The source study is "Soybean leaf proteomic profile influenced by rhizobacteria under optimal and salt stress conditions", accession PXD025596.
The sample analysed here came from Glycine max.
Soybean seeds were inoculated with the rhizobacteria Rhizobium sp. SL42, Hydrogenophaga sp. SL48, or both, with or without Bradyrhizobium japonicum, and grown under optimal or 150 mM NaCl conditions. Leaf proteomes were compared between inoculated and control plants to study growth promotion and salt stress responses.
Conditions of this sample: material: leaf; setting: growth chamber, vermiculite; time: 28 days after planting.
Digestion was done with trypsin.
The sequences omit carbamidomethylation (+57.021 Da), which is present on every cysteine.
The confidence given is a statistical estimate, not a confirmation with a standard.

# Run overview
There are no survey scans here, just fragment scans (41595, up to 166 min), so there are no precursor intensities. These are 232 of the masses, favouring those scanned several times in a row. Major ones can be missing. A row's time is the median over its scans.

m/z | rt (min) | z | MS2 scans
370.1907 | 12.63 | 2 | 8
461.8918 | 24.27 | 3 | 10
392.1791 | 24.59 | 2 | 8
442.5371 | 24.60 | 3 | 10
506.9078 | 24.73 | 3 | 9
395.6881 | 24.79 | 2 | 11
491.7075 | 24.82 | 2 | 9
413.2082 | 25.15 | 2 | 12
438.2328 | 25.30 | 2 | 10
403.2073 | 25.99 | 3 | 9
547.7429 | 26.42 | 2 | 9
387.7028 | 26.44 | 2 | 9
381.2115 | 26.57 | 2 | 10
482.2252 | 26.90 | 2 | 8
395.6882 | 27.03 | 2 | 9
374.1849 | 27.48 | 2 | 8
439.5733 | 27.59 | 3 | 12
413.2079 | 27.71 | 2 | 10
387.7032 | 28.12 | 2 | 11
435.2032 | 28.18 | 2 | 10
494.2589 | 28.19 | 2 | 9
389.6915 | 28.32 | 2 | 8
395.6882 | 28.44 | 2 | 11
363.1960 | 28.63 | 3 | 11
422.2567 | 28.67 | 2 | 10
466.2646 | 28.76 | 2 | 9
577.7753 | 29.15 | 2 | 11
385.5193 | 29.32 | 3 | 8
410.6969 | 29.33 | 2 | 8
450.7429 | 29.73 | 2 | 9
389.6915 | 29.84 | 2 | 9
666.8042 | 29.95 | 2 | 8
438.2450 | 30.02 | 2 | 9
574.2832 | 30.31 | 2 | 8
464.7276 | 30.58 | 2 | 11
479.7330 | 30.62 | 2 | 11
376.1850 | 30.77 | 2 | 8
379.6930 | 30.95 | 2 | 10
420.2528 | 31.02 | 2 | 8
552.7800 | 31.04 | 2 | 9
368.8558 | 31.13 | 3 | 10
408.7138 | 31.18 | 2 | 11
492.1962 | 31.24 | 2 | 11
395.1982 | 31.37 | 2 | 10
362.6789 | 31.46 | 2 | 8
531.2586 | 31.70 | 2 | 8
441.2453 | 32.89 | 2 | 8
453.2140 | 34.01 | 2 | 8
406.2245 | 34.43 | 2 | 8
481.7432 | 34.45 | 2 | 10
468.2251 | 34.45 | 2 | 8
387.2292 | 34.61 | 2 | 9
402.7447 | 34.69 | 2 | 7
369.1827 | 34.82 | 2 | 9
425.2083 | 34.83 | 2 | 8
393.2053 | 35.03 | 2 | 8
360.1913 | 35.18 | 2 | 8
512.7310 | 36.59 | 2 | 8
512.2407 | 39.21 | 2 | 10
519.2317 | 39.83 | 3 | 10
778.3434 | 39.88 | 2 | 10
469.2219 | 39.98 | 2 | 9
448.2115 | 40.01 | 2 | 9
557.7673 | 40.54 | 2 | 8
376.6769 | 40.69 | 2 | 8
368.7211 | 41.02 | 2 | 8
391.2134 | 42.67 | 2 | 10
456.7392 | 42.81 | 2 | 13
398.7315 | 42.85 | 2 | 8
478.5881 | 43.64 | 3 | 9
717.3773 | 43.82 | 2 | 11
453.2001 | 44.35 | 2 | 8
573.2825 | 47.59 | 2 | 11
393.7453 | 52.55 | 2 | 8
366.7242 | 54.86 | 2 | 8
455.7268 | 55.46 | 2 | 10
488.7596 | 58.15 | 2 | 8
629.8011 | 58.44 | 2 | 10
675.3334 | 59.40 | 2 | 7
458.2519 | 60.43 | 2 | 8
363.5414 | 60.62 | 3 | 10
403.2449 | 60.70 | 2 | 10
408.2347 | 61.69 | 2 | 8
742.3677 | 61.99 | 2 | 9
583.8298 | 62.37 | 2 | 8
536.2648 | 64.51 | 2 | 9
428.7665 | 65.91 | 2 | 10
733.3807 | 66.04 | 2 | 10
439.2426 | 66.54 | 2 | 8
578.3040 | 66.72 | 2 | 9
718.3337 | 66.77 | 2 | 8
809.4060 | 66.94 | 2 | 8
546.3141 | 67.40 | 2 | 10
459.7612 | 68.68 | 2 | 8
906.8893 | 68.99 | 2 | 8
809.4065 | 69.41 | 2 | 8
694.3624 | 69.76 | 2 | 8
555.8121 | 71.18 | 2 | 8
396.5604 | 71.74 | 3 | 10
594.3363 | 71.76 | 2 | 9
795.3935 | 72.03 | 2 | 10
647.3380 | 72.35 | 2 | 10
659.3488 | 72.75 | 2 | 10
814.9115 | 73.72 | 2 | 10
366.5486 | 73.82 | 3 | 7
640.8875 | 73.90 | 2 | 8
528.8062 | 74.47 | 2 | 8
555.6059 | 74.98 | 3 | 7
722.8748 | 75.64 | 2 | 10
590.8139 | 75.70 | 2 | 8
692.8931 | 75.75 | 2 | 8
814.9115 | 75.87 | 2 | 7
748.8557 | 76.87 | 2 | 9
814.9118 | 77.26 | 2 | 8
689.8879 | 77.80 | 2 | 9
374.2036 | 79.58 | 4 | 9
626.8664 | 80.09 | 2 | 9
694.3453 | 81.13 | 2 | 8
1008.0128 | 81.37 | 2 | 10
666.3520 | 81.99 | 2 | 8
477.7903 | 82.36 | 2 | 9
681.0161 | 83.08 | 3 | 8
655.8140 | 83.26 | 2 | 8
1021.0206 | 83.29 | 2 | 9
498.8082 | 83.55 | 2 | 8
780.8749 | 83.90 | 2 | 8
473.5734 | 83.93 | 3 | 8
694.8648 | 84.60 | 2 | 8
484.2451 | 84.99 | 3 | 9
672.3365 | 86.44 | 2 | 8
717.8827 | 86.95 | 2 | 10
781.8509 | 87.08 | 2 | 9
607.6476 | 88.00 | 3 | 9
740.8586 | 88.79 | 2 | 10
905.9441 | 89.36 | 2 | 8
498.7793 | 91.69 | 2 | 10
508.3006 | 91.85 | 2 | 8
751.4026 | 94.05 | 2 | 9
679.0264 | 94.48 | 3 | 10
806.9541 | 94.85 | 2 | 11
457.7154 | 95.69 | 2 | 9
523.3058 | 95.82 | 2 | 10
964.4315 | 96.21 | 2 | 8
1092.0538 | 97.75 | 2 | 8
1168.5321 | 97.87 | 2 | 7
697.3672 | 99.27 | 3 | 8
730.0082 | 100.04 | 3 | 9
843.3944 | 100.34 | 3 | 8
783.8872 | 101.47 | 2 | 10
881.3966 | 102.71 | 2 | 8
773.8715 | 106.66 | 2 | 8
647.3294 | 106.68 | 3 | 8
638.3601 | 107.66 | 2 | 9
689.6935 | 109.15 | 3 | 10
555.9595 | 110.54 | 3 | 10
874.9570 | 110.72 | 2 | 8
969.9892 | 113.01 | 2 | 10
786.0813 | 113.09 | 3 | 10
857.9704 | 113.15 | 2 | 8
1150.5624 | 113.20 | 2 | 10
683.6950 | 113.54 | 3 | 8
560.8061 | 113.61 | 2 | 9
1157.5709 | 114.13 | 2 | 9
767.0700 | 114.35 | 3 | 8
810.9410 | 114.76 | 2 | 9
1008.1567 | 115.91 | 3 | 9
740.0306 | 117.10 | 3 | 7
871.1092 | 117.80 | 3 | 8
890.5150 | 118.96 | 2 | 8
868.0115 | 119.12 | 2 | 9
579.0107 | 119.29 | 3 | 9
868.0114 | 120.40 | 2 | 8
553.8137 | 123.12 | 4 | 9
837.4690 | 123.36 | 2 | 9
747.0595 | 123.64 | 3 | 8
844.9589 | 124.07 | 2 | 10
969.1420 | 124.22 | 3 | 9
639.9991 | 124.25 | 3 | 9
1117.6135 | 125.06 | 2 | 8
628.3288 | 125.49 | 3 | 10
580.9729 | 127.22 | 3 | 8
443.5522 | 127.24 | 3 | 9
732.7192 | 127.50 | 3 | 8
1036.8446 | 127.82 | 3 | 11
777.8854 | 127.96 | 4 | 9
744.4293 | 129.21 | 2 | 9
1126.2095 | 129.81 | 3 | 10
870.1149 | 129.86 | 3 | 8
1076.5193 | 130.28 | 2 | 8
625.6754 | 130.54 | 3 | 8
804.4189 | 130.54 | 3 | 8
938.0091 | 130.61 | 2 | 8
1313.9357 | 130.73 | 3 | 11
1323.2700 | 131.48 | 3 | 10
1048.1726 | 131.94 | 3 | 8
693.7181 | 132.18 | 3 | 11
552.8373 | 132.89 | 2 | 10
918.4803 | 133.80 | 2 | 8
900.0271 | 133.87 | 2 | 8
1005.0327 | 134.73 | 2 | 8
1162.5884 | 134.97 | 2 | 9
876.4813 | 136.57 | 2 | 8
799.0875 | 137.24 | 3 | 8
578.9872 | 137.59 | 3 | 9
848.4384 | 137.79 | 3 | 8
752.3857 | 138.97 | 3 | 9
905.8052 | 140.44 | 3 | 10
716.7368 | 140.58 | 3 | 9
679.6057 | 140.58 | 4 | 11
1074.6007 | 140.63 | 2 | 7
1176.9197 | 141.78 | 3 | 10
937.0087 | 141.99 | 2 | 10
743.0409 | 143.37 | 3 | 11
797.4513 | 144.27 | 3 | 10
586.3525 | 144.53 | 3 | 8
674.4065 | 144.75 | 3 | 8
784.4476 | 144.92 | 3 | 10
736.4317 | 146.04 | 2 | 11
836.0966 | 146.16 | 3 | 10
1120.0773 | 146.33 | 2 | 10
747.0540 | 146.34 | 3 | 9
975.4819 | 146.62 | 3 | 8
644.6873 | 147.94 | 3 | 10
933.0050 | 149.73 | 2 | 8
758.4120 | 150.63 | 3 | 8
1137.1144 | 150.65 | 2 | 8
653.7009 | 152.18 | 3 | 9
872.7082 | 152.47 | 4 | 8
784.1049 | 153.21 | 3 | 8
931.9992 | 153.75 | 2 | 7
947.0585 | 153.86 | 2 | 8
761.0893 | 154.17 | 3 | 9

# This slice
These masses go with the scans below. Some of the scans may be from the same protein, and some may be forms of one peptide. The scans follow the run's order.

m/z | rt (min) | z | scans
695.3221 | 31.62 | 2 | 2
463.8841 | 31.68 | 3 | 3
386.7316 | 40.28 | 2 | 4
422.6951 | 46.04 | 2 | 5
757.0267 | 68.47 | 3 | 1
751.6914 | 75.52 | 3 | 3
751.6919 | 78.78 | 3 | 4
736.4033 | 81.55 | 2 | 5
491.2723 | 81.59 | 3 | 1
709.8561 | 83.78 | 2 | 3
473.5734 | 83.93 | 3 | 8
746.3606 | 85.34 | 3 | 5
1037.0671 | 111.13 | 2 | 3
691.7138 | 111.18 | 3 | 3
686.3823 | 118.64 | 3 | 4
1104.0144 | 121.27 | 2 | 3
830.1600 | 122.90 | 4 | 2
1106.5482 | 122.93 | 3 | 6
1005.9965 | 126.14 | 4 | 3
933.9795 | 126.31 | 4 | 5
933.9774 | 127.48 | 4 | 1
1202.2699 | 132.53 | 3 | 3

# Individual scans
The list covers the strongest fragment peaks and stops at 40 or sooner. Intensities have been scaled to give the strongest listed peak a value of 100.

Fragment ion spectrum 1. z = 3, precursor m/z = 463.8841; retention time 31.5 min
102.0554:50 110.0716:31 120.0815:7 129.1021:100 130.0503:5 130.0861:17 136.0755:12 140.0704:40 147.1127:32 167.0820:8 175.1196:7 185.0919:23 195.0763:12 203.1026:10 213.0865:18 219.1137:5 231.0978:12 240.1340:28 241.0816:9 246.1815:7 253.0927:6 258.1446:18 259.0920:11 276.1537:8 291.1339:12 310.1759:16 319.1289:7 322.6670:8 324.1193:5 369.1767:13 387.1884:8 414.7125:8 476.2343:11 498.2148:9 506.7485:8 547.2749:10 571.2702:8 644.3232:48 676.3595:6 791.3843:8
Best hit: ETEEEKPAAEEK
Estimated confidence: confident, 99%
Next best: none in contention
Fragment assignments: a1 = 102.0554 | y1-H2O = 129.1021 | y1-NH3 = 130.0861 | y1 = 147.1127 | y3++ = 203.1026 | b2-H2O = 213.0865 | b2 = 231.0978 | internal-PAA = 240.1340 | internal-EE-H2O = 241.0816 | y2-H2O = 258.1446 | internal-EE = 259.0920 | y2 = 276.1537 | y6++ = 322.6670 | internal-PAAE = 369.1767 | y3-H2O = 387.1884 | y4 = 476.2343 | y9-H2O++ = 506.7485 | y5 = 547.2749 | y10-H2O++ = 571.2702 | y6 = 644.3232

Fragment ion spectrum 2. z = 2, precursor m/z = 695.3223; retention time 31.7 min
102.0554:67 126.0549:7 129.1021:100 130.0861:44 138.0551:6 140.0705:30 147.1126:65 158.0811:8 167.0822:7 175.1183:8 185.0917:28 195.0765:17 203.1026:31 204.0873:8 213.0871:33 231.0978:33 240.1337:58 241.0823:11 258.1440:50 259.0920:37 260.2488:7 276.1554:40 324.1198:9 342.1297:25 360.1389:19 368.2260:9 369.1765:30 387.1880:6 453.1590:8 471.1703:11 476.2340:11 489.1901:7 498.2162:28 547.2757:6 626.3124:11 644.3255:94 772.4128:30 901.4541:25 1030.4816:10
Same neutral mass as scan 1, in a different charge state and at about the same time. Recurring here: scan 1's b2, y1, y2, y4, y5 and y6.
Best hit: ETEEEKPAAEEK
Estimated confidence: confident, 99%
Next best: none in contention
Fragment assignments: a1 = 102.0554 | y1-H2O = 129.1021 | y1-NH3 = 130.0861 | y1 = 147.1126 | a2 = 203.1026 | b2-H2O = 213.0871 | b2 = 231.0978 | internal-PAA = 240.1337 | internal-EE-H2O = 241.0823 | y2-H2O = 258.1440 | internal-EE = 259.0920 | y2 = 276.1554 | b3-H2O = 342.1297 | b3 = 360.1389 | internal-KPAA = 368.2260 | internal-PAAE = 369.1765 | y3-H2O = 387.1880 | b4-H2O = 471.1703 | y4 = 476.2340 | b4 = 489.1901 | internal-PAAEE = 498.2162 | y5 = 547.2757 | y6-H2O = 626.3124 | y6 = 644.3255 | y7 = 772.4128 | y8 = 901.4541

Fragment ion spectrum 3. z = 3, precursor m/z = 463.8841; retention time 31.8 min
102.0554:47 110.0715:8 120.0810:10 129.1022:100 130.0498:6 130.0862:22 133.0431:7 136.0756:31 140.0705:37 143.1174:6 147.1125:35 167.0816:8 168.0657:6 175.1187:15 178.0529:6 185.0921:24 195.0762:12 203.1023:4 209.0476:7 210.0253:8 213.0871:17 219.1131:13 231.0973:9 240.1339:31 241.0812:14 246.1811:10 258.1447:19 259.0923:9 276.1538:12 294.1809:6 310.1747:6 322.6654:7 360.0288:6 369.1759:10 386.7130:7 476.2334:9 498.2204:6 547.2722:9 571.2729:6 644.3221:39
The same precursor as scan 1 and at about the same time. Shared peaks include that scan's b2, y1, y2, y3++, y4, y5, y6 and y6++.
Best hit: ETEEEKPAAEEK
Estimated confidence: confident, 99%
Next best: none in contention
Fragment assignments: a1 = 102.0554 | y1-H2O = 129.1022 | y1-NH3 = 130.0862 | y1 = 147.1125 | y3++ = 203.1023 | b2-H2O = 213.0871 | b2 = 231.0973 | internal-PAA = 240.1339 | y2-H2O = 258.1447 | y2 = 276.1538 | y6++ = 322.6654 | internal-PAAE = 369.1759 | y7++ = 386.7130 | y4 = 476.2334 | internal-PAAEE = 498.2204 | y5 = 547.2722 | y10-H2O++ = 571.2729 | y6 = 644.3221

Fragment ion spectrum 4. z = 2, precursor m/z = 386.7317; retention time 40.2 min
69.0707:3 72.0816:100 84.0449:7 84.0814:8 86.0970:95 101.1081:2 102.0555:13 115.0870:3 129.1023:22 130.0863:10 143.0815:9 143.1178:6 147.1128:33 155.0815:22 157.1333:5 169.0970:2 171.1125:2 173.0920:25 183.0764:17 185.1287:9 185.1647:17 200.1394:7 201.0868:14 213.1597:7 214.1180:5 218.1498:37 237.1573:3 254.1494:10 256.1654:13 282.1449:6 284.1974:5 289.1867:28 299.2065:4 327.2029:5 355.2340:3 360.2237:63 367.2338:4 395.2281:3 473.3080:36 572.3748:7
Best hit: EAVIAAAK
Estimated confidence: confident, 99%
Next best: none in contention
Fragment assignments: imm(V) = 72.0816 | imm(E-H2O) = 84.0449 | imm(K-NH3) = 84.0814 | imm(L/I) = 86.0970 | imm(K) = 101.1081 | a1 = 102.0555 | internal-AA-CO = 115.0870 | y1-H2O = 129.1023 | y1-NH3 = 130.0863 | internal-AA = 143.0815 | internal-AV-CO = 143.1178 | y1 = 147.1128 | internal-IA-CO = 157.1333 | internal-AV = 171.1125 | a2 = 173.0920 | b2-H2O = 183.0764 | internal-IA = 185.1287 | internal-VI-CO = 185.1647 | y2-H2O = 200.1394 | b2 = 201.0868 | internal-VI = 213.1597 | internal-AAA = 214.1180 | y2 = 218.1498 | y5++ = 237.1573 | internal-IAA = 256.1654 | b3-H2O = 282.1449 | internal-AVI = 284.1974 | y3 = 289.1867 | internal-IAAA = 327.2029 | internal-AVIA = 355.2340 | y4 = 360.2237 | b4-H2O = 395.2281 | y5 = 473.3080 | y6 = 572.3748

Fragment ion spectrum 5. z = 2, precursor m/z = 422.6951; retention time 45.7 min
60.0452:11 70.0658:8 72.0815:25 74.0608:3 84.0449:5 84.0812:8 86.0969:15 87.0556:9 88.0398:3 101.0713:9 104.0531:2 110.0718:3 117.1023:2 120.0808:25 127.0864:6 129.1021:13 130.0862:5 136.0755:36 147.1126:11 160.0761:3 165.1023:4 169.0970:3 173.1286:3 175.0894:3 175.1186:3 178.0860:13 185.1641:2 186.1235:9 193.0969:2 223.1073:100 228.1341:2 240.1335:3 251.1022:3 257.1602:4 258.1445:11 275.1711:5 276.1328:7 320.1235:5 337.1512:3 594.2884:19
Best hit: SYGDFQK
Estimated confidence: leaning, 80%
Next best: none in contention
Fragment assignments: a1 = 60.0452 | imm(Q-NH3) = 84.0449 | imm(K-NH3) = 84.0812 | imm(D) = 88.0398 | imm(Q) = 101.0713 | imm(F) = 120.0808 | y1-H2O = 129.1021 | y1-NH3 = 130.0862 | imm(Y) = 136.0755 | y1 = 147.1126 | a2 = 223.1073 | b2 = 251.1022 | y2-H2O = 257.1602 | y2-NH3 = 258.1445 | y2 = 275.1711 | internal-FQ = 276.1328 | internal-GDF = 320.1235 | y5 = 594.2884

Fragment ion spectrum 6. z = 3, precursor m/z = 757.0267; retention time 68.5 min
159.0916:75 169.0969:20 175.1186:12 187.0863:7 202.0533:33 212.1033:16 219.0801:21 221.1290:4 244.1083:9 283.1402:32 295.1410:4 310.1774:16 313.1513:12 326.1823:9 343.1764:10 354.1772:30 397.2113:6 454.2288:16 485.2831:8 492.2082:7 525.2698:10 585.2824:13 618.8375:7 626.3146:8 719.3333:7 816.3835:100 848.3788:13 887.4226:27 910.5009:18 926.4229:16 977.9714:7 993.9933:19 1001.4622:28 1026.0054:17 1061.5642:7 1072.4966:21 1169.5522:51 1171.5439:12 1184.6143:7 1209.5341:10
Best hit: AM[Oxidation]PNTLM[Oxidation]LRPADGNETAGSYK
Estimated confidence: fairly confident, 90%
Next best: none in contention
Fragment assignments: b2 = 219.0801 | y2 = 310.1774 | y3 = 397.2113 | y4 = 454.2288 | y5 = 525.2698 | y6 = 626.3146 | y9 = 926.4229 | y19-CH4SO++ = 993.9933 | y19++ = 1026.0054 | y12 = 1209.5341
Likely co-fragmented peptide: VGWPANAPTGEQER, 2+, precursor 756.37. Ions: y1 = 175.1186 | b3 = 343.1764 | y6 = 719.3333 | y7 = 816.3835 | y8 = 887.4226 | y9 = 1001.4622 | y10 = 1072.4966 | y11 = 1169.5522

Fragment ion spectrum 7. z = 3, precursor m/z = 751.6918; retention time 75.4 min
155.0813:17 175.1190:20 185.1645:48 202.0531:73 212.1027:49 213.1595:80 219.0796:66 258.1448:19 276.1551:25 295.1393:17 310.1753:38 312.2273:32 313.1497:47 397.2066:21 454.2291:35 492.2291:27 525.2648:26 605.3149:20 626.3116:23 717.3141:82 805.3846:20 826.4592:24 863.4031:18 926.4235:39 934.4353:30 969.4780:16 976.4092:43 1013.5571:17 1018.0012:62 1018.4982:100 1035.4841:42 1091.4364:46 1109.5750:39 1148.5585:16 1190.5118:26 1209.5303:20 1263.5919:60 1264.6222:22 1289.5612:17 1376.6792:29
Relative to scan 6, this peptide measures about 16.00 Da lighter. The peaks in common include that scan's b2, y2, y3, y4, y5, y6, y9 and y12. Moved by the same mass, divided by the ion's charge: that scan's y19++ to 1018.0012.
Best hit: AM[Oxidation]PNTLMLRPADGNETAGSYK
Estimated confidence: confident, 99%
Next best: none in contention
Fragment assignments: b2-CH4SO = 155.0813 | b2 = 219.0796 | internal-PNT-H2O = 295.1393 | y2 = 310.1753 | internal-PNT = 313.1497 | y3 = 397.2066 | y4 = 454.2291 | y5 = 525.2648 | y6 = 626.3116 | y15++ = 805.3846 | y9 = 926.4235 | y18++ = 969.4780 | y19++ = 1018.0012 | y19++ iso1 = 1018.4982 | y12 = 1209.5303

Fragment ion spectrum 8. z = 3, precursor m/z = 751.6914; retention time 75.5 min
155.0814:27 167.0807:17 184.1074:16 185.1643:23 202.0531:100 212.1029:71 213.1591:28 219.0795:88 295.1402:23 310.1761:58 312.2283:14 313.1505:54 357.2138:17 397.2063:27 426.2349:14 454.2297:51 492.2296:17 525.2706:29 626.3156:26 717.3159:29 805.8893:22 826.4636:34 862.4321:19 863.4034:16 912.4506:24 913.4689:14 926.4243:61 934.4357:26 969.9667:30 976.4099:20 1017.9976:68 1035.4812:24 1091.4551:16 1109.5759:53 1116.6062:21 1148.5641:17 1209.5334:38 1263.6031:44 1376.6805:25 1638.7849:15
Same precursor as scan 7 and at about the same time. Shared peaks include that scan's y2, y3, y4, y5, y6, y9, y12 and y19++.
Best hit: AM[Oxidation]PNTLMLRPADGNETAGSYK
Estimated confidence: fairly confident, 90%
Next best: none in contention
Fragment assignments: b2-CH4SO = 155.0814 | b2 = 219.0795 | internal-PNT-H2O = 295.1402 | y2 = 310.1761 | internal-PNT = 313.1505 | y3 = 397.2063 | internal-PNTL = 426.2349 | y4 = 454.2297 | y5 = 525.2706 | y6 = 626.3156 | y17++ = 912.4506 | y9 = 926.4243 | y19++ = 1017.9976 | y12 = 1209.5334

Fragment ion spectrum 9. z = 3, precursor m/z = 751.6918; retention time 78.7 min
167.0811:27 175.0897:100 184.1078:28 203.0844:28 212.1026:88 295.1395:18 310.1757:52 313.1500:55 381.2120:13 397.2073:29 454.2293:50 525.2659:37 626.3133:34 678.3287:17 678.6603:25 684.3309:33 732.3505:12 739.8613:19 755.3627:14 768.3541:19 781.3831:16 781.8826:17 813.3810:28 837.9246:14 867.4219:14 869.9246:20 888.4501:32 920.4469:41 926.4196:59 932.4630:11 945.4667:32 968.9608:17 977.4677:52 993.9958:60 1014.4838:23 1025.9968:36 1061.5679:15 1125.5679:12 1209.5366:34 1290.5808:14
Same precursor as scan 7, but 3 min later. A modification may sit on another residue here, which would move the fragments between the two sites. Recurring here: that scan's y2, y3, y4, y5, y6, y9 and y12.
Best hit: AMPNTLM[Oxidation]LRPADGNETAGSYK
Estimated confidence: confident, 99%
Next best: none in contention
Fragment assignments: a2 = 175.0897 | internal-PN-CO = 184.1078 | b2 = 203.0844 | internal-PN = 212.1026 | internal-PNT-H2O = 295.1395 | y2 = 310.1757 | internal-PNT = 313.1500 | y3 = 397.2073 | y4 = 454.2293 | y5 = 525.2659 | y6 = 626.3133 | b13-NH3++ = 684.3309 | y14++ = 739.8613 | y7 = 755.3627 | y15-CH4SO++ = 781.3831 | y15-CH4SO++ iso1 = 781.8826 | y15++ = 813.3810 | y16-CH4SO++ = 837.9246 | y16++ = 869.9246 | y17-CH4SO++ = 888.4501 | y17++ = 920.4469 | y9 = 926.4196 | y18-CH4SO++ = 945.4667 | y18-NH3++ = 968.9608 | y18++ = 977.4677 | y19-CH4SO++ = 993.9958 | y19++ = 1025.9968 | y12 = 1209.5366

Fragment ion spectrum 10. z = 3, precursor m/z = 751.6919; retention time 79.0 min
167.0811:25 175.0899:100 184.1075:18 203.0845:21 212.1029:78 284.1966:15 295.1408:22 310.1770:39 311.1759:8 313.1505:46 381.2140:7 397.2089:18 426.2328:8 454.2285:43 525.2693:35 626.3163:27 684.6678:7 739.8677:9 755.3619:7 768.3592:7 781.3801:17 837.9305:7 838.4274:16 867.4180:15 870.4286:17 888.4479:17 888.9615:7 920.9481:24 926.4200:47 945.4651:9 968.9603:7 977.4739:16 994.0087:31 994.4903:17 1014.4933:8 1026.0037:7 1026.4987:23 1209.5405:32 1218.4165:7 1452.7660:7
The same precursor as scan 7, but 4 min later. A modification may sit on another residue here, which would move the fragments between the two sites. Shared peaks include scan 7's y2, y3, y4, y5, y6, y9 and y12.
Best hit: AMPNTLM[Oxidation]LRPADGNETAGSYK
Estimated confidence: confident, 99%
Next best: none in contention
Fragment assignments: a2 = 175.0899 | internal-PN-CO = 184.1075 | b2 = 203.0845 | internal-PN = 212.1029 | internal-PNT-H2O = 295.1408 | y2 = 310.1770 | internal-PNT = 313.1505 | y3 = 397.2089 | internal-PNTL = 426.2328 | y4 = 454.2285 | y5 = 525.2693 | y6 = 626.3163 | y14++ = 739.8677 | y7 = 755.3619 | b8-H2O = 870.4286 | y9 = 926.4200 | y18-NH3++ = 968.9603 | y18++ = 977.4739 | y19++ = 1026.0037 | y12 = 1209.5405

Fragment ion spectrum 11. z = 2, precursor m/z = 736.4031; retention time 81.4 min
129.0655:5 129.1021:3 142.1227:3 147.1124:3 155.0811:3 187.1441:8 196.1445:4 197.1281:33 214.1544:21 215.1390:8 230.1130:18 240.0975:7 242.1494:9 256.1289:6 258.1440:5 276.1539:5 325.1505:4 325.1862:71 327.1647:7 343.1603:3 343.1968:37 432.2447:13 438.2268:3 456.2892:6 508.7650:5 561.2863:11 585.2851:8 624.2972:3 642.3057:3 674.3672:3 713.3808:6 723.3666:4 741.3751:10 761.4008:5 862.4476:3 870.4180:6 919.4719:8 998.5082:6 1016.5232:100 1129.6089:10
Best hit: LTQLPGTSIEGVEK
Estimated confidence: confident, 99%
Next best: none in contention
Fragment assignments: y1-H2O = 129.1021 | y1 = 147.1124 | internal-PG = 155.0811 | a2 = 187.1441 | b2-H2O = 197.1281 | internal-QL-CO = 214.1544 | b2 = 215.1390 | internal-TQ = 230.1130 | internal-QL = 242.1494 | internal-PGT = 256.1289 | y2-H2O = 258.1440 | y2 = 276.1539 | b3-H2O = 325.1862 | internal-PGTS = 343.1603 | b3 = 343.1968 | y4 = 432.2447 | y10++ = 508.7650 | y5 = 561.2863 | internal-PGTSIE = 585.2851 | y6 = 674.3672 | y7 = 761.4008 | y8 = 862.4476 | y9 = 919.4719 | y10-H2O = 998.5082 | y10 = 1016.5232 | y11 = 1129.6089

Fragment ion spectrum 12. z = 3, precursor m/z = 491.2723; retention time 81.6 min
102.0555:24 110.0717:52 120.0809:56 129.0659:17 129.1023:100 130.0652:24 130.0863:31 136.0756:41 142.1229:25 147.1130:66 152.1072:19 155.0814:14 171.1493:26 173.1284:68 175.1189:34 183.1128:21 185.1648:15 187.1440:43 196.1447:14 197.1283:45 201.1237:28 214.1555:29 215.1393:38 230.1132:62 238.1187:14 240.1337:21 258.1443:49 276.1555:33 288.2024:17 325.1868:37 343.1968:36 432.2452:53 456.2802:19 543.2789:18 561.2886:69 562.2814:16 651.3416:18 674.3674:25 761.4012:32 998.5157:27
The same neutral mass as scan 11, in a different charge state and at about the same time. Shared peaks include that scan's b2, b3, y1, y2, y4, y5, y6 and y7.
Best hit: LTQLPGTSIEGVEK
Estimated confidence: confident, 99%
Next best: none in contention
Fragment assignments: imm(E) = 102.0555 | y1-H2O = 129.1023 | y1-NH3 = 130.0863 | y1 = 147.1130 | internal-PG = 155.0814 | internal-SI-CO = 173.1284 | internal-SI-H2O = 183.1128 | a2 = 187.1440 | b2-H2O = 197.1283 | internal-SI = 201.1237 | b2 = 215.1393 | internal-TQ = 230.1132 | y2-H2O = 258.1443 | y2 = 276.1555 | b3-H2O = 325.1868 | b3 = 343.1968 | y4 = 432.2452 | b4 = 456.2802 | y5-H2O = 543.2789 | y5 = 561.2886 | y6 = 674.3674 | y7 = 761.4012 | y10-H2O = 998.5157

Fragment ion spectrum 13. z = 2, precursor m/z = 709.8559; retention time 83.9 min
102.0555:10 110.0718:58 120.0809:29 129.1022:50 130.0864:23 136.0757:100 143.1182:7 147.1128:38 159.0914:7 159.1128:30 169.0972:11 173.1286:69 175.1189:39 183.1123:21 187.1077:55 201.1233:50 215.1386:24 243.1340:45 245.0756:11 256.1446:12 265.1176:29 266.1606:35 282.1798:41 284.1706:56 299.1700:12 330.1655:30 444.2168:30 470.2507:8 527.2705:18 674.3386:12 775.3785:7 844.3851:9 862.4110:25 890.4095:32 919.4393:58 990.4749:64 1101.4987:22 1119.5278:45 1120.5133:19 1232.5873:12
Best hit: VSIEAGSTFGWHK
Estimated confidence: confident, 99%
Next best: none in contention
Fragment assignments: imm(E) = 102.0555 | imm(H) = 110.0718 | imm(F) = 120.0809 | y1-H2O = 129.1022 | y1-NH3 = 130.0864 | y1 = 147.1128 | imm(W) = 159.0914 | a2 = 159.1128 | b2-H2O = 169.0972 | internal-SI-CO = 173.1286 | internal-SI-H2O = 183.1123 | b2 = 187.1077 | internal-SI = 201.1233 | internal-IE-CO = 215.1386 | internal-IE = 243.1340 | y2-H2O = 266.1606 | b3-H2O = 282.1798 | y2 = 284.1706 | internal-SIE = 330.1655 | y3 = 470.2507 | y4 = 527.2705 | y5 = 674.3386 | y6 = 775.3785 | y7 = 862.4110 | y8 = 919.4393 | y9 = 990.4749 | y10-H2O = 1101.4987 | y10 = 1119.5278 | y11 = 1232.5873

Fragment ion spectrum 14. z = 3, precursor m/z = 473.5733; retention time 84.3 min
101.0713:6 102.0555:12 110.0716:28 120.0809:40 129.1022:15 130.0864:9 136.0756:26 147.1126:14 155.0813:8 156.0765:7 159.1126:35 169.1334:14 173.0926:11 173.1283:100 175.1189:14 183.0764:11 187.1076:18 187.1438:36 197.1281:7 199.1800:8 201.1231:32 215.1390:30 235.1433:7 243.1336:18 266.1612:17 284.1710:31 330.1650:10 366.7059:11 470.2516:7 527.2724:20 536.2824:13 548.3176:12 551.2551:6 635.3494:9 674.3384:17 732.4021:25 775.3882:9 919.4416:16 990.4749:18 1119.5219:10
The same neutral mass as scan 13, in a different charge state and at about the same time. Shared peaks include scan 13's y2, y3, y4, y5, y6, y8, y9 and y10.
Best hit: VSIEAGSTFGWHK
Estimated confidence: confident, 99%
Next best: none in contention
Fragment assignments: imm(E) = 102.0555 | imm(H) = 110.0716 | imm(F) = 120.0809 | y1-H2O = 129.1022 | y1-NH3 = 130.0864 | y1 = 147.1126 | a2 = 159.1126 | b2 = 187.1076 | y2-H2O = 266.1612 | y2 = 284.1710 | internal-SIE = 330.1650 | y3 = 470.2516 | y4 = 527.2724 | y10-H2O++ = 551.2551 | y5 = 674.3384 | y6 = 775.3882 | y8 = 919.4416 | y9 = 990.4749 | y10 = 1119.5219

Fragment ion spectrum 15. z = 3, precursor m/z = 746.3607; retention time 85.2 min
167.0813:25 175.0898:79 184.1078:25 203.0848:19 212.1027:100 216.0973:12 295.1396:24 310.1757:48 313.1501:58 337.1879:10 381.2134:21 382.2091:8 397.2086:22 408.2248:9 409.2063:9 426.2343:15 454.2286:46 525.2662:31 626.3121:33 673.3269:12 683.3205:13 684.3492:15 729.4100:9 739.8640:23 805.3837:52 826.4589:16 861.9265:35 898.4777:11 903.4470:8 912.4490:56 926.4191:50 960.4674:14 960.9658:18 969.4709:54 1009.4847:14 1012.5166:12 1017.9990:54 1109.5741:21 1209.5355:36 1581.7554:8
Relative to scan 8, this peptide measures about 15.99 Da lighter. Shared peaks include scan 8's y3, y4, y5, y6, y9, y12, y17++ and y19++. Shifted by that mass: that scan's b2 to 203.0848.
Best hit: AMPNTLMLRPADGNETAGSYK
Estimated confidence: confident, 99%
Next best: none in contention
Fragment assignments: a2 = 175.0898 | internal-PN-CO = 184.1078 | b2 = 203.0848 | internal-PN = 212.1027 | internal-NT = 216.0973 | internal-PNT-H2O = 295.1396 | y2 = 310.1757 | internal-PNT = 313.1501 | y3 = 397.2086 | internal-PNTL = 426.2343 | y4 = 454.2286 | y5 = 525.2662 | y6 = 626.3121 | y13++ = 683.3205 | y14++ = 739.8640 | y15++ = 805.3837 | y16++ = 861.9265 | y17-H2O++ = 903.4470 | y17++ = 912.4490 | y9 = 926.4191 | y18-H2O++ = 960.4674 | y18-NH3++ = 960.9658 | y18++ = 969.4709 | y19-NH3++ = 1009.4847 | y19++ = 1017.9990 | y12 = 1209.5355

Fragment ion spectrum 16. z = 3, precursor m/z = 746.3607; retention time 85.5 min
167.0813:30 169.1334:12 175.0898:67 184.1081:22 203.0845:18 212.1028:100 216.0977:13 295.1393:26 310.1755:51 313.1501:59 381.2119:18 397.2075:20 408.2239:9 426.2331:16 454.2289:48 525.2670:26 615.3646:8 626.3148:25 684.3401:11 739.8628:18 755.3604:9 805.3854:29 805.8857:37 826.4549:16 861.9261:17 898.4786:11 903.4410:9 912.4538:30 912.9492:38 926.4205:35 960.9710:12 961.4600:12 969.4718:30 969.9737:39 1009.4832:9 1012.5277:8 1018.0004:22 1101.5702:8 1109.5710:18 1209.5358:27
The same precursor as scan 15 and at about the same time. Shared peaks include scan 15's y9, y12, y14++, y15++, y16++, y17++, y18++ and y19++.
Best hit: AMPNTLMLRPADGNETAGSYK
Estimated confidence: confident, 99%
Next best: none in contention
Fragment assignments: a2 = 175.0898 | internal-PN-CO = 184.1081 | b2 = 203.0845 | internal-PN = 212.1028 | internal-NT = 216.0977 | internal-PNT-H2O = 295.1393 | y2 = 310.1755 | internal-PNT = 313.1501 | y3 = 397.2075 | internal-PNTL = 426.2331 | y4 = 454.2289 | y5 = 525.2670 | y6 = 626.3148 | y14++ = 739.8628 | y7 = 755.3604 | y15++ = 805.3854 | y15++ iso1 = 805.8857 | y16++ = 861.9261 | y17-H2O++ = 903.4410 | y17++ = 912.4538 | y17++ iso1 = 912.9492 | y9 = 926.4205 | y18++ = 969.4718 | y18++ iso1 = 969.9737 | y19-NH3++ = 1009.4832 | y19++ = 1018.0004 | y12 = 1209.5358

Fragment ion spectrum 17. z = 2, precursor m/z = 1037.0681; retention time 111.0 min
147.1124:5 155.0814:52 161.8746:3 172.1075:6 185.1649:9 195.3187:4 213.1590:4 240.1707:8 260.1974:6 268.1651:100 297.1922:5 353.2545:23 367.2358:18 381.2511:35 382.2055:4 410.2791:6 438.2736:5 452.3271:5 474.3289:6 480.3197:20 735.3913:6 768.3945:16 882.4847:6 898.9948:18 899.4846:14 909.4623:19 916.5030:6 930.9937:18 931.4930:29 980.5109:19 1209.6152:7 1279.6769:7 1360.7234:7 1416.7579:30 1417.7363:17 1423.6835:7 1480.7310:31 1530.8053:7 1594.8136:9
Best hit: VLPGLLGGSADLASSNM[Oxidation]TLLK
Estimated confidence: confident, 99%
Next best: none in contention
Fragment assignments: y1 = 147.1124 | a2 = 185.1649 | b2 = 213.1590 | y2 = 260.1974 | internal-LPG = 268.1651 | b4 = 367.2358 | internal-LPGL = 381.2511 | internal-PGLLG = 438.2736 | a5 = 452.3271 | y4 = 474.3289 | b5 = 480.3197 | y19-CH4SO++ = 898.9948 | y8 = 909.4623 | y19++ = 930.9937 | y19++ iso1 = 931.4930 | y9 = 980.5109 | y12 = 1279.6769 | y15 = 1480.7310

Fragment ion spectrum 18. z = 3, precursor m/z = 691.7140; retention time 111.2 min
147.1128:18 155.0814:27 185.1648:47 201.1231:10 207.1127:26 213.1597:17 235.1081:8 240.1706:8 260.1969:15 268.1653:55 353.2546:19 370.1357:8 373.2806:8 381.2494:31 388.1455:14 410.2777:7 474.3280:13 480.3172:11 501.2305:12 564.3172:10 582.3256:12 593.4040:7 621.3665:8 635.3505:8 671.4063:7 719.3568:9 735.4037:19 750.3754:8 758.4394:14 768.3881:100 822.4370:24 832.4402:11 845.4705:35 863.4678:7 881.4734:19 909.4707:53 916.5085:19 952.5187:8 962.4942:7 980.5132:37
The same neutral mass as scan 17, in a different charge state and at about the same time. Recurring here: scan 17's b2, b5, y1, y2, y4, y8 and y9.
Best hit: VLPGLLGGSADLASSNM[Oxidation]TLLK
Estimated confidence: confident, 99%
Next best: none in contention
Fragment assignments: y1 = 147.1128 | a2 = 185.1648 | b2 = 213.1597 | y2 = 260.1969 | internal-LPG = 268.1653 | y3 = 373.2806 | internal-LPGL = 381.2494 | y4 = 474.3280 | b5 = 480.3172 | b6 = 593.4040 | y5 = 621.3665 | y6-CH4SO = 671.4063 | y6 = 735.4037 | y7-CH4SO = 758.4394 | y7 = 822.4370 | y8-CH4SO = 845.4705 | y8 = 909.4707 | y9-CH4SO = 916.5085 | y9-H2O = 962.4942 | y9 = 980.5132

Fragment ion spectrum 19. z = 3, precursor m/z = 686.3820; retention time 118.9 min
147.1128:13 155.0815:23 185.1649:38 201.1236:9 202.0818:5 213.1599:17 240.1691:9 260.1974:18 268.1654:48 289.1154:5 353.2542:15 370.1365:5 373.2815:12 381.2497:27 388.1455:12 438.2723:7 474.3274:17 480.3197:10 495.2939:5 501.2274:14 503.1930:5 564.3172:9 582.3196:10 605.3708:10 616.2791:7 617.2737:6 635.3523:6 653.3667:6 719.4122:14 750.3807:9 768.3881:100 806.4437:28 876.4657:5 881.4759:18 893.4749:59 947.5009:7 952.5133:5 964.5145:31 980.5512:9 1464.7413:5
Relative to scan 18, the neutral mass is about 16.00 Da lighter. Shared peaks include scan 18's b2, b5, y1, y2, y3 and y4. Shifted by that mass: that scan's y5 to 605.3708, y6 to 719.4122, y7 to 806.4437, y8 to 893.4749, y9 to 964.5145.
Best hit: VLPGLLGGSADLASSNMTLLK
Estimated confidence: confident, 99%
Next best: none in contention
Fragment assignments: y1 = 147.1128 | internal-PG = 155.0815 | a2 = 185.1649 | internal-SN = 202.0818 | b2 = 213.1599 | y2 = 260.1974 | internal-LPG = 268.1654 | internal-SSN = 289.1154 | y3 = 373.2815 | internal-LPGL = 381.2497 | internal-PGLLG = 438.2723 | y4 = 474.3274 | b5 = 480.3197 | internal-PGLLGG = 495.2939 | y5 = 605.3708 | y6 = 719.4122 | y7 = 806.4437 | y8 = 893.4749 | y9 = 964.5145 | b11 = 980.5512 | y15 = 1464.7413

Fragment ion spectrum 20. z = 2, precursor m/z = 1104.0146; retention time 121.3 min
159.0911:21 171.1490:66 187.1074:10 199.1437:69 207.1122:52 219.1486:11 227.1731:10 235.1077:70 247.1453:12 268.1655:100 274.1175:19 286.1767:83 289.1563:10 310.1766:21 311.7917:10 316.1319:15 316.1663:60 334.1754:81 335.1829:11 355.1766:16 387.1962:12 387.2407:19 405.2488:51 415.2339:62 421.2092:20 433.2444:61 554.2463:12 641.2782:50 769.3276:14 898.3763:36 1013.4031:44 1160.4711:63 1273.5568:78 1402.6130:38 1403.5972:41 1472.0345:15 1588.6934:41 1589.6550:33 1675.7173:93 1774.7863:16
Best hit: VVSFVSWELFDEQSDEYK
Estimated confidence: confident, 99%
Next best: none in contention
Fragment assignments: imm(W) = 159.0911 | a2 = 171.1490 | internal-VS = 187.1074 | b2 = 199.1437 | internal-SF-CO = 207.1122 | internal-FV-CO = 219.1486 | internal-SF = 235.1077 | internal-FV = 247.1453 | b3-H2O = 268.1655 | internal-SW = 274.1175 | b3 = 286.1767 | y2 = 310.1766 | internal-WE = 316.1319 | internal-VSF-H2O = 316.1663 | internal-VSF = 334.1754 | a4 = 405.2488 | b4-H2O = 415.2339 | y3-H2O = 421.2092 | b4 = 433.2444 | y4 = 554.2463 | y5 = 641.2782 | y6 = 769.3276 | y7 = 898.3763 | y8 = 1013.4031 | y9 = 1160.4711 | y10 = 1273.5568 | y11 = 1402.6130 | y12 = 1588.6934 | y13 = 1675.7173 | y14 = 1774.7863

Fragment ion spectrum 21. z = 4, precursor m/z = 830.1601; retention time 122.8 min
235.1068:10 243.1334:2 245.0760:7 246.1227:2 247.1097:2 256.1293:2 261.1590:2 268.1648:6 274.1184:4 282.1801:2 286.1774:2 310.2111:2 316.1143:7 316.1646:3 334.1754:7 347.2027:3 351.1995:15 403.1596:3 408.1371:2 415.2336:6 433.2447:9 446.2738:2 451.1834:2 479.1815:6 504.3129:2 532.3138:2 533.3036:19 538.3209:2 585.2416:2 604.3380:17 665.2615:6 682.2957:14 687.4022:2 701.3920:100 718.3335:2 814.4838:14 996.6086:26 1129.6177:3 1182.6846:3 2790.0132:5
Best hit: VVSFVSWELFDEQSDEYKESVLPASVTAR
Estimated confidence: fairly confident, 90%
Next best: none in contention
Fragment assignments: internal-SF = 235.1068 | internal-EL = 243.1334 | internal-DE = 245.0760 | internal-SW-CO = 246.1227 | internal-PAS = 256.1293 | internal-LF = 261.1590 | b3-H2O = 268.1648 | internal-SW = 274.1184 | internal-LPA = 282.1801 | b3 = 286.1774 | internal-VLP = 310.2111 | internal-VSF-H2O = 316.1646 | internal-VSF = 334.1754 | y3 = 347.2027 | y7++ = 351.1995 | internal-SWE = 403.1596 | internal-DEY = 408.1371 | b4-H2O = 415.2336 | b4 = 433.2447 | y4 = 446.2738 | b5 = 532.3138 | y5 = 533.3036 | y6 = 604.3380 | y7 = 701.3920 | y8 = 814.4838 | y11 = 1129.6177

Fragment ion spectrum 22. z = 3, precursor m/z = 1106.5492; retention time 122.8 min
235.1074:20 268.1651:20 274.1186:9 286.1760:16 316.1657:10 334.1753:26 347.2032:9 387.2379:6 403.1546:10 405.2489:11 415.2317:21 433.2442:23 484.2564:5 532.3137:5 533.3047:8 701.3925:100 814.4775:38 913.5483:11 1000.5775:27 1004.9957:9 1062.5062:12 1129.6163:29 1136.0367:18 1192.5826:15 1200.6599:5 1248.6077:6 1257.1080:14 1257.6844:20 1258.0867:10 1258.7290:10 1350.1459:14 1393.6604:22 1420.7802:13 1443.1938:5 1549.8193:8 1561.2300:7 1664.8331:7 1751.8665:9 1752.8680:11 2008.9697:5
The same neutral mass as scan 21, in a different charge state and at about the same time. Recurring here: that scan's b3, b4, b5, y3, y5, y7, y8 and y11.
Best hit: VVSFVSWELFDEQSDEYKESVLPASVTAR
Estimated confidence: confident, 99%
Next best: none in contention
Fragment assignments: internal-SF = 235.1074 | b3-H2O = 268.1651 | internal-SW = 274.1186 | b3 = 286.1760 | internal-VSF-H2O = 316.1657 | internal-VSF = 334.1753 | y3 = 347.2032 | a4 = 405.2489 | b4-H2O = 415.2317 | b4 = 433.2442 | b5 = 532.3137 | y5 = 533.3047 | y7 = 701.3925 | y8 = 814.4775 | y9 = 913.5483 | y10 = 1000.5775 | y18++ = 1004.9957 | y19++ = 1062.5062 | y11 = 1129.6163 | y20++ = 1136.0367 | y21++ = 1192.5826 | y22++ = 1257.1080 | y23++ = 1350.1459 | y24++ = 1393.6604 | y13 = 1420.7802 | y25++ = 1443.1938 | y14 = 1549.8193 | y15 = 1664.8331 | y16 = 1751.8665 | y16 iso1 = 1752.8680 | y18 = 2008.9697

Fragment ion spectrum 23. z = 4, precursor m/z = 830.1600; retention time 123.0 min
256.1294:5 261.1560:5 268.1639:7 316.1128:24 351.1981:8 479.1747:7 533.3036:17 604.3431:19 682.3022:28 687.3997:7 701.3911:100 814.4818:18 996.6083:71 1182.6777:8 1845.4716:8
Same precursor as scan 21 and at about the same time. Shared peaks include scan 21's y5, y6, y7, y7++ and y8.
Best hit: VVSFVSWELFDEQSDEYKESVLPASVTAR
Estimated confidence: tentative, 60%
Next best: none in contention
Fragment assignments: internal-PAS = 256.1294 | b3-H2O = 268.1639 | y7++ = 351.1981 | y5 = 533.3036 | y6 = 604.3431 | y7 = 701.3911 | y8 = 814.4818

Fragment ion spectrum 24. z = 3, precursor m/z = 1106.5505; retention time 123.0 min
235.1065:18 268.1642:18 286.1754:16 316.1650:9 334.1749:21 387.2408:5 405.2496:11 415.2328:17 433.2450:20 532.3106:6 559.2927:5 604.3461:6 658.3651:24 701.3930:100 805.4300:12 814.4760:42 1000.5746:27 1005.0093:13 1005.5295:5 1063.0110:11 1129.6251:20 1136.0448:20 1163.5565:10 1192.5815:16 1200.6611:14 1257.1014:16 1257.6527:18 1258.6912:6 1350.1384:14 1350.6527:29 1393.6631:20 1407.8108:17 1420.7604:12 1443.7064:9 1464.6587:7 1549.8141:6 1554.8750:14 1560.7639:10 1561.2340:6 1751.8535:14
The same precursor as scan 22 and at about the same time. Recurring here: that scan's y14, y16, y18++, y20++, y21++, y22++, y23++ and y24++.
Best hit: VVSFVSWELFDEQSDEYKESVLPASVTAR
Estimated confidence: confident, 99%
Next best: none in contention
Fragment assignments: internal-SF = 235.1065 | b3-H2O = 268.1642 | b3 = 286.1754 | internal-VSF-H2O = 316.1650 | internal-VSF = 334.1749 | a4 = 405.2496 | b4-H2O = 415.2328 | b4 = 433.2450 | b5 = 532.3106 | y6 = 604.3461 | y7 = 701.3930 | b7 = 805.4300 | y8 = 814.4760 | y10 = 1000.5746 | y18++ = 1005.0093 | y11 = 1129.6251 | y20++ = 1136.0448 | y21++ = 1192.5815 | y22++ = 1257.1014 | y23++ = 1350.1384 | y24++ = 1393.6631 | y13 = 1420.7604 | y14 = 1549.8141 | y16 = 1751.8535

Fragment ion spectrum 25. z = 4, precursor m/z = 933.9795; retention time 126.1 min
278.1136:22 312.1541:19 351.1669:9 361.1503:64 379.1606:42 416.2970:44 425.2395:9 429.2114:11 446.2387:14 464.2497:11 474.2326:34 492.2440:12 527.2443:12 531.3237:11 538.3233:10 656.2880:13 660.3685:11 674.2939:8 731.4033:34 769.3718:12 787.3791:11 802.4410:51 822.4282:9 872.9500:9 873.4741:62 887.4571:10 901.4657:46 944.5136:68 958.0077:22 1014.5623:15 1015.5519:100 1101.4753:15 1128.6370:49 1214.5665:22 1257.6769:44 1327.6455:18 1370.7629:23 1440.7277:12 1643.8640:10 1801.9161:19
Best hit: GGYTISDNSSGNKPDVILIGTGSELEIAAAAAEDLRK
Estimated confidence: confident, 99%
Next best: none in contention
Fragment assignments: b3 = 278.1136 | internal-PDV = 312.1541 | a4 = 351.1669 | b4-H2O = 361.1503 | b4 = 379.1606 | y3 = 416.2970 | internal-PDVI = 425.2395 | y9-NH3++ = 464.2497 | b5-H2O = 474.2326 | b5 = 492.2440 | y4 = 531.3237 | internal-PDVIL = 538.3233 | y5 = 660.3685 | y6 = 731.4033 | y7 = 802.4410 | y16++ = 822.4282 | y17++ = 872.9500 | y8 = 873.4741 | y18++ = 901.4657 | y9 = 944.5136 | y19++ = 958.0077 | y10 = 1015.5519 | y11 = 1128.6370 | y12 = 1257.6769 | y13 = 1370.7629 | y16 = 1643.8640 | y18 = 1801.9161

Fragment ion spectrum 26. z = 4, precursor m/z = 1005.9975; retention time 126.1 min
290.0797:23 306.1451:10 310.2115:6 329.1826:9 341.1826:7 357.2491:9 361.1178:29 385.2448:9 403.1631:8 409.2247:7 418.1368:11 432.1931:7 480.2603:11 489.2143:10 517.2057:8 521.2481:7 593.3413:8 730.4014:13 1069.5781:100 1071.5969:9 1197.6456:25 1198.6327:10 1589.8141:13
Best hit: ISALCEAGVIYVMTHDSIGLGEDGPTHQPIEHLASFR
Estimated confidence: tentative, 60%
Next best: none in contention
Fragment assignments: internal-CE = 290.0797 | internal-ASF = 306.1451 | a4 = 357.2491 | internal-CEA = 361.1178 | b4 = 385.2448 | internal-LCE = 403.1631 | y3 = 409.2247 | internal-CEAG = 418.1368 | internal-SALC = 432.1931 | y4 = 480.2603 | y5 = 593.3413 | y6 = 730.4014 | y9 = 1069.5781 | y10 = 1197.6456 | y14 = 1589.8141

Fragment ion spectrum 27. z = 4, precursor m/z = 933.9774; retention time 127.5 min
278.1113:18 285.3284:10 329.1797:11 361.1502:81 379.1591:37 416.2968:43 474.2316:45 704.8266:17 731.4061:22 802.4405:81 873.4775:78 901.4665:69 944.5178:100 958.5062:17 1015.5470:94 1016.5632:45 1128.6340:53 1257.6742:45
The same precursor as scan 25. Shared peaks include scan 25's y6, y7, y8, y9, y10, y11, y12 and y18++.
Best hit: GGYTISDNSSGNKPDVILIGTGSELEIAAAAAEDLRK
Estimated confidence: fairly confident, 90%
Next best: none in contention
Fragment assignments: b3 = 278.1113 | internal-IGTG = 329.1797 | b4-H2O = 361.1502 | b4 = 379.1591 | y3 = 416.2968 | b5-H2O = 474.2316 | y6 = 731.4061 | y7 = 802.4405 | y8 = 873.4775 | y18++ = 901.4665 | y9 = 944.5178 | y10 = 1015.5470 | y11 = 1128.6340 | y12 = 1257.6742

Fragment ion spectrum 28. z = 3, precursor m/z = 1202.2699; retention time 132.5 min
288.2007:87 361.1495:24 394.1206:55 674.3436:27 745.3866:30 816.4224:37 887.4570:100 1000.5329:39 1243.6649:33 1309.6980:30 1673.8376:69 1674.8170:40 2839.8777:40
Relative to scan 27, this peptide measures about 128.09 Da lighter. Shifted by that mass: scan 27's y3 to 288.2007 (y2 here), y7 to 674.3436 (y6 here), y8 to 745.3866 (y7 here), y9 to 816.4224 (y8 here), y10 to 887.4570 (y9 here).
Best hit: GGYTISDNSSGNKPDVILIGTGSELEIAAAAAEDLR
Estimated confidence: tentative, 60%
Next best: none in contention
Fragment assignments: y2 = 288.2007 | b4-H2O = 361.1495 | y6 = 674.3436 | y7 = 745.3866 | y8 = 816.4224 | y9 = 887.4570 | y10 = 1000.5329 | y17 = 1673.8376

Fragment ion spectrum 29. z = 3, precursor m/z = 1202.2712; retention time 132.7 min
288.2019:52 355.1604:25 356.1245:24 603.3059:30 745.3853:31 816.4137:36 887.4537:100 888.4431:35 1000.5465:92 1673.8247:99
Compared with scan 27, the neutral mass is about 128.09 Da lighter. Shifted by that mass: scan 27's y3 to 288.2019 (y2 here), y6 to 603.3059 (y5 here), y8 to 745.3853 (y7 here), y9 to 816.4137 (y8 here), y10 to 887.4537 (y9 here).
Best hit: GGYTISDNSSGNKPDVILIGTGSELEIAAAAAEDLR
Estimated confidence: tentative, 60%
Next best: none in contention
Fragment assignments: y2 = 288.2019 | y5 = 603.3059 | y7 = 745.3853 | y8 = 816.4137 | y9 = 887.4537 | y10 = 1000.5465 | y17 = 1673.8247

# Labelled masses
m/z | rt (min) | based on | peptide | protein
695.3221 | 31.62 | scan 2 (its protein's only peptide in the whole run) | ETEEEKPAAEEK | Uncharacterized protein (I1KZZ6) (rests on one peptide)
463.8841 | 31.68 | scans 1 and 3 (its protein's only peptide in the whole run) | ETEEEKPAAEEK | Uncharacterized protein (I1KZZ6) (rests on one peptide)
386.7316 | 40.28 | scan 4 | EAVIAAAK | transketolase (I1LFG4)
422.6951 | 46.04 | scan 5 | SYGDFQK (uncertain) | transketolase (I1LFG4), if the peptide is right
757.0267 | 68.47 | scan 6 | AM[Oxidation]PNTLM[Oxidation]LRPADGNETAGSYK | transketolase (I1LFG4)
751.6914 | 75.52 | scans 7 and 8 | AM[Oxidation]PNTLMLRPADGNETAGSYK | transketolase (I1LFG4)
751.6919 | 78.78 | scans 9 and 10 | AMPNTLM[Oxidation]LRPADGNETAGSYK | transketolase (I1LFG4)
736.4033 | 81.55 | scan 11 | LTQLPGTSIEGVEK | transketolase (I1LFG4)
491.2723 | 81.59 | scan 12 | LTQLPGTSIEGVEK | transketolase (I1LFG4)
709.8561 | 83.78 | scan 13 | VSIEAGSTFGWHK | transketolase (I1LFG4)
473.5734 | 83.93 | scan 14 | VSIEAGSTFGWHK | transketolase (I1LFG4)
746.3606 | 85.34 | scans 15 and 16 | AMPNTLMLRPADGNETAGSYK | transketolase (I1LFG4)
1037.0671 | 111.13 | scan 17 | VLPGLLGGSADLASSNM[Oxidation]TLLK | transketolase (I1LFG4)
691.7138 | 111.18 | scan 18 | VLPGLLGGSADLASSNM[Oxidation]TLLK | transketolase (I1LFG4)
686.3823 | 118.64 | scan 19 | VLPGLLGGSADLASSNMTLLK | transketolase (I1LFG4)
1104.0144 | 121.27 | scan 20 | VVSFVSWELFDEQSDEYK | transketolase (I1LFG4)
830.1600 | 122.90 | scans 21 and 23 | VVSFVSWELFDEQSDEYKESVLPASVTAR | transketolase (I1LFG4)
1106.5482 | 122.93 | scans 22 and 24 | VVSFVSWELFDEQSDEYKESVLPASVTAR | transketolase (I1LFG4)
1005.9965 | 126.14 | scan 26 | ISALCEAGVIYVMTHDSIGLGEDGPTHQPIEHLASFR (uncertain) | transketolase (I1LFG4), if the peptide is right
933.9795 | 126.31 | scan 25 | GGYTISDNSSGNKPDVILIGTGSELEIAAAAAEDLRK | transketolase (I1LFG4)
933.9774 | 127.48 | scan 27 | GGYTISDNSSGNKPDVILIGTGSELEIAAAAAEDLRK | transketolase (I1LFG4)
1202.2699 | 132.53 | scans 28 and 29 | GGYTISDNSSGNKPDVILIGTGSELEIAAAAAEDLR (uncertain) | transketolase (I1LFG4), if the peptide is right

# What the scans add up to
- Scans 4, 6, 7, 8, 9, 10, 11, 12, 13, 14, 15, 16, 17, 18, 19, 20, 21, 22, 24, 25 and 27: 8 peptides of transketolase (LOC100781676, I1LFG4). These scans cover residues 448-468, 563-583, 602-652, 659-700 and 732-739 of its 742 residues. Scans 5, 23, 26, 28 and 29 may belong here too.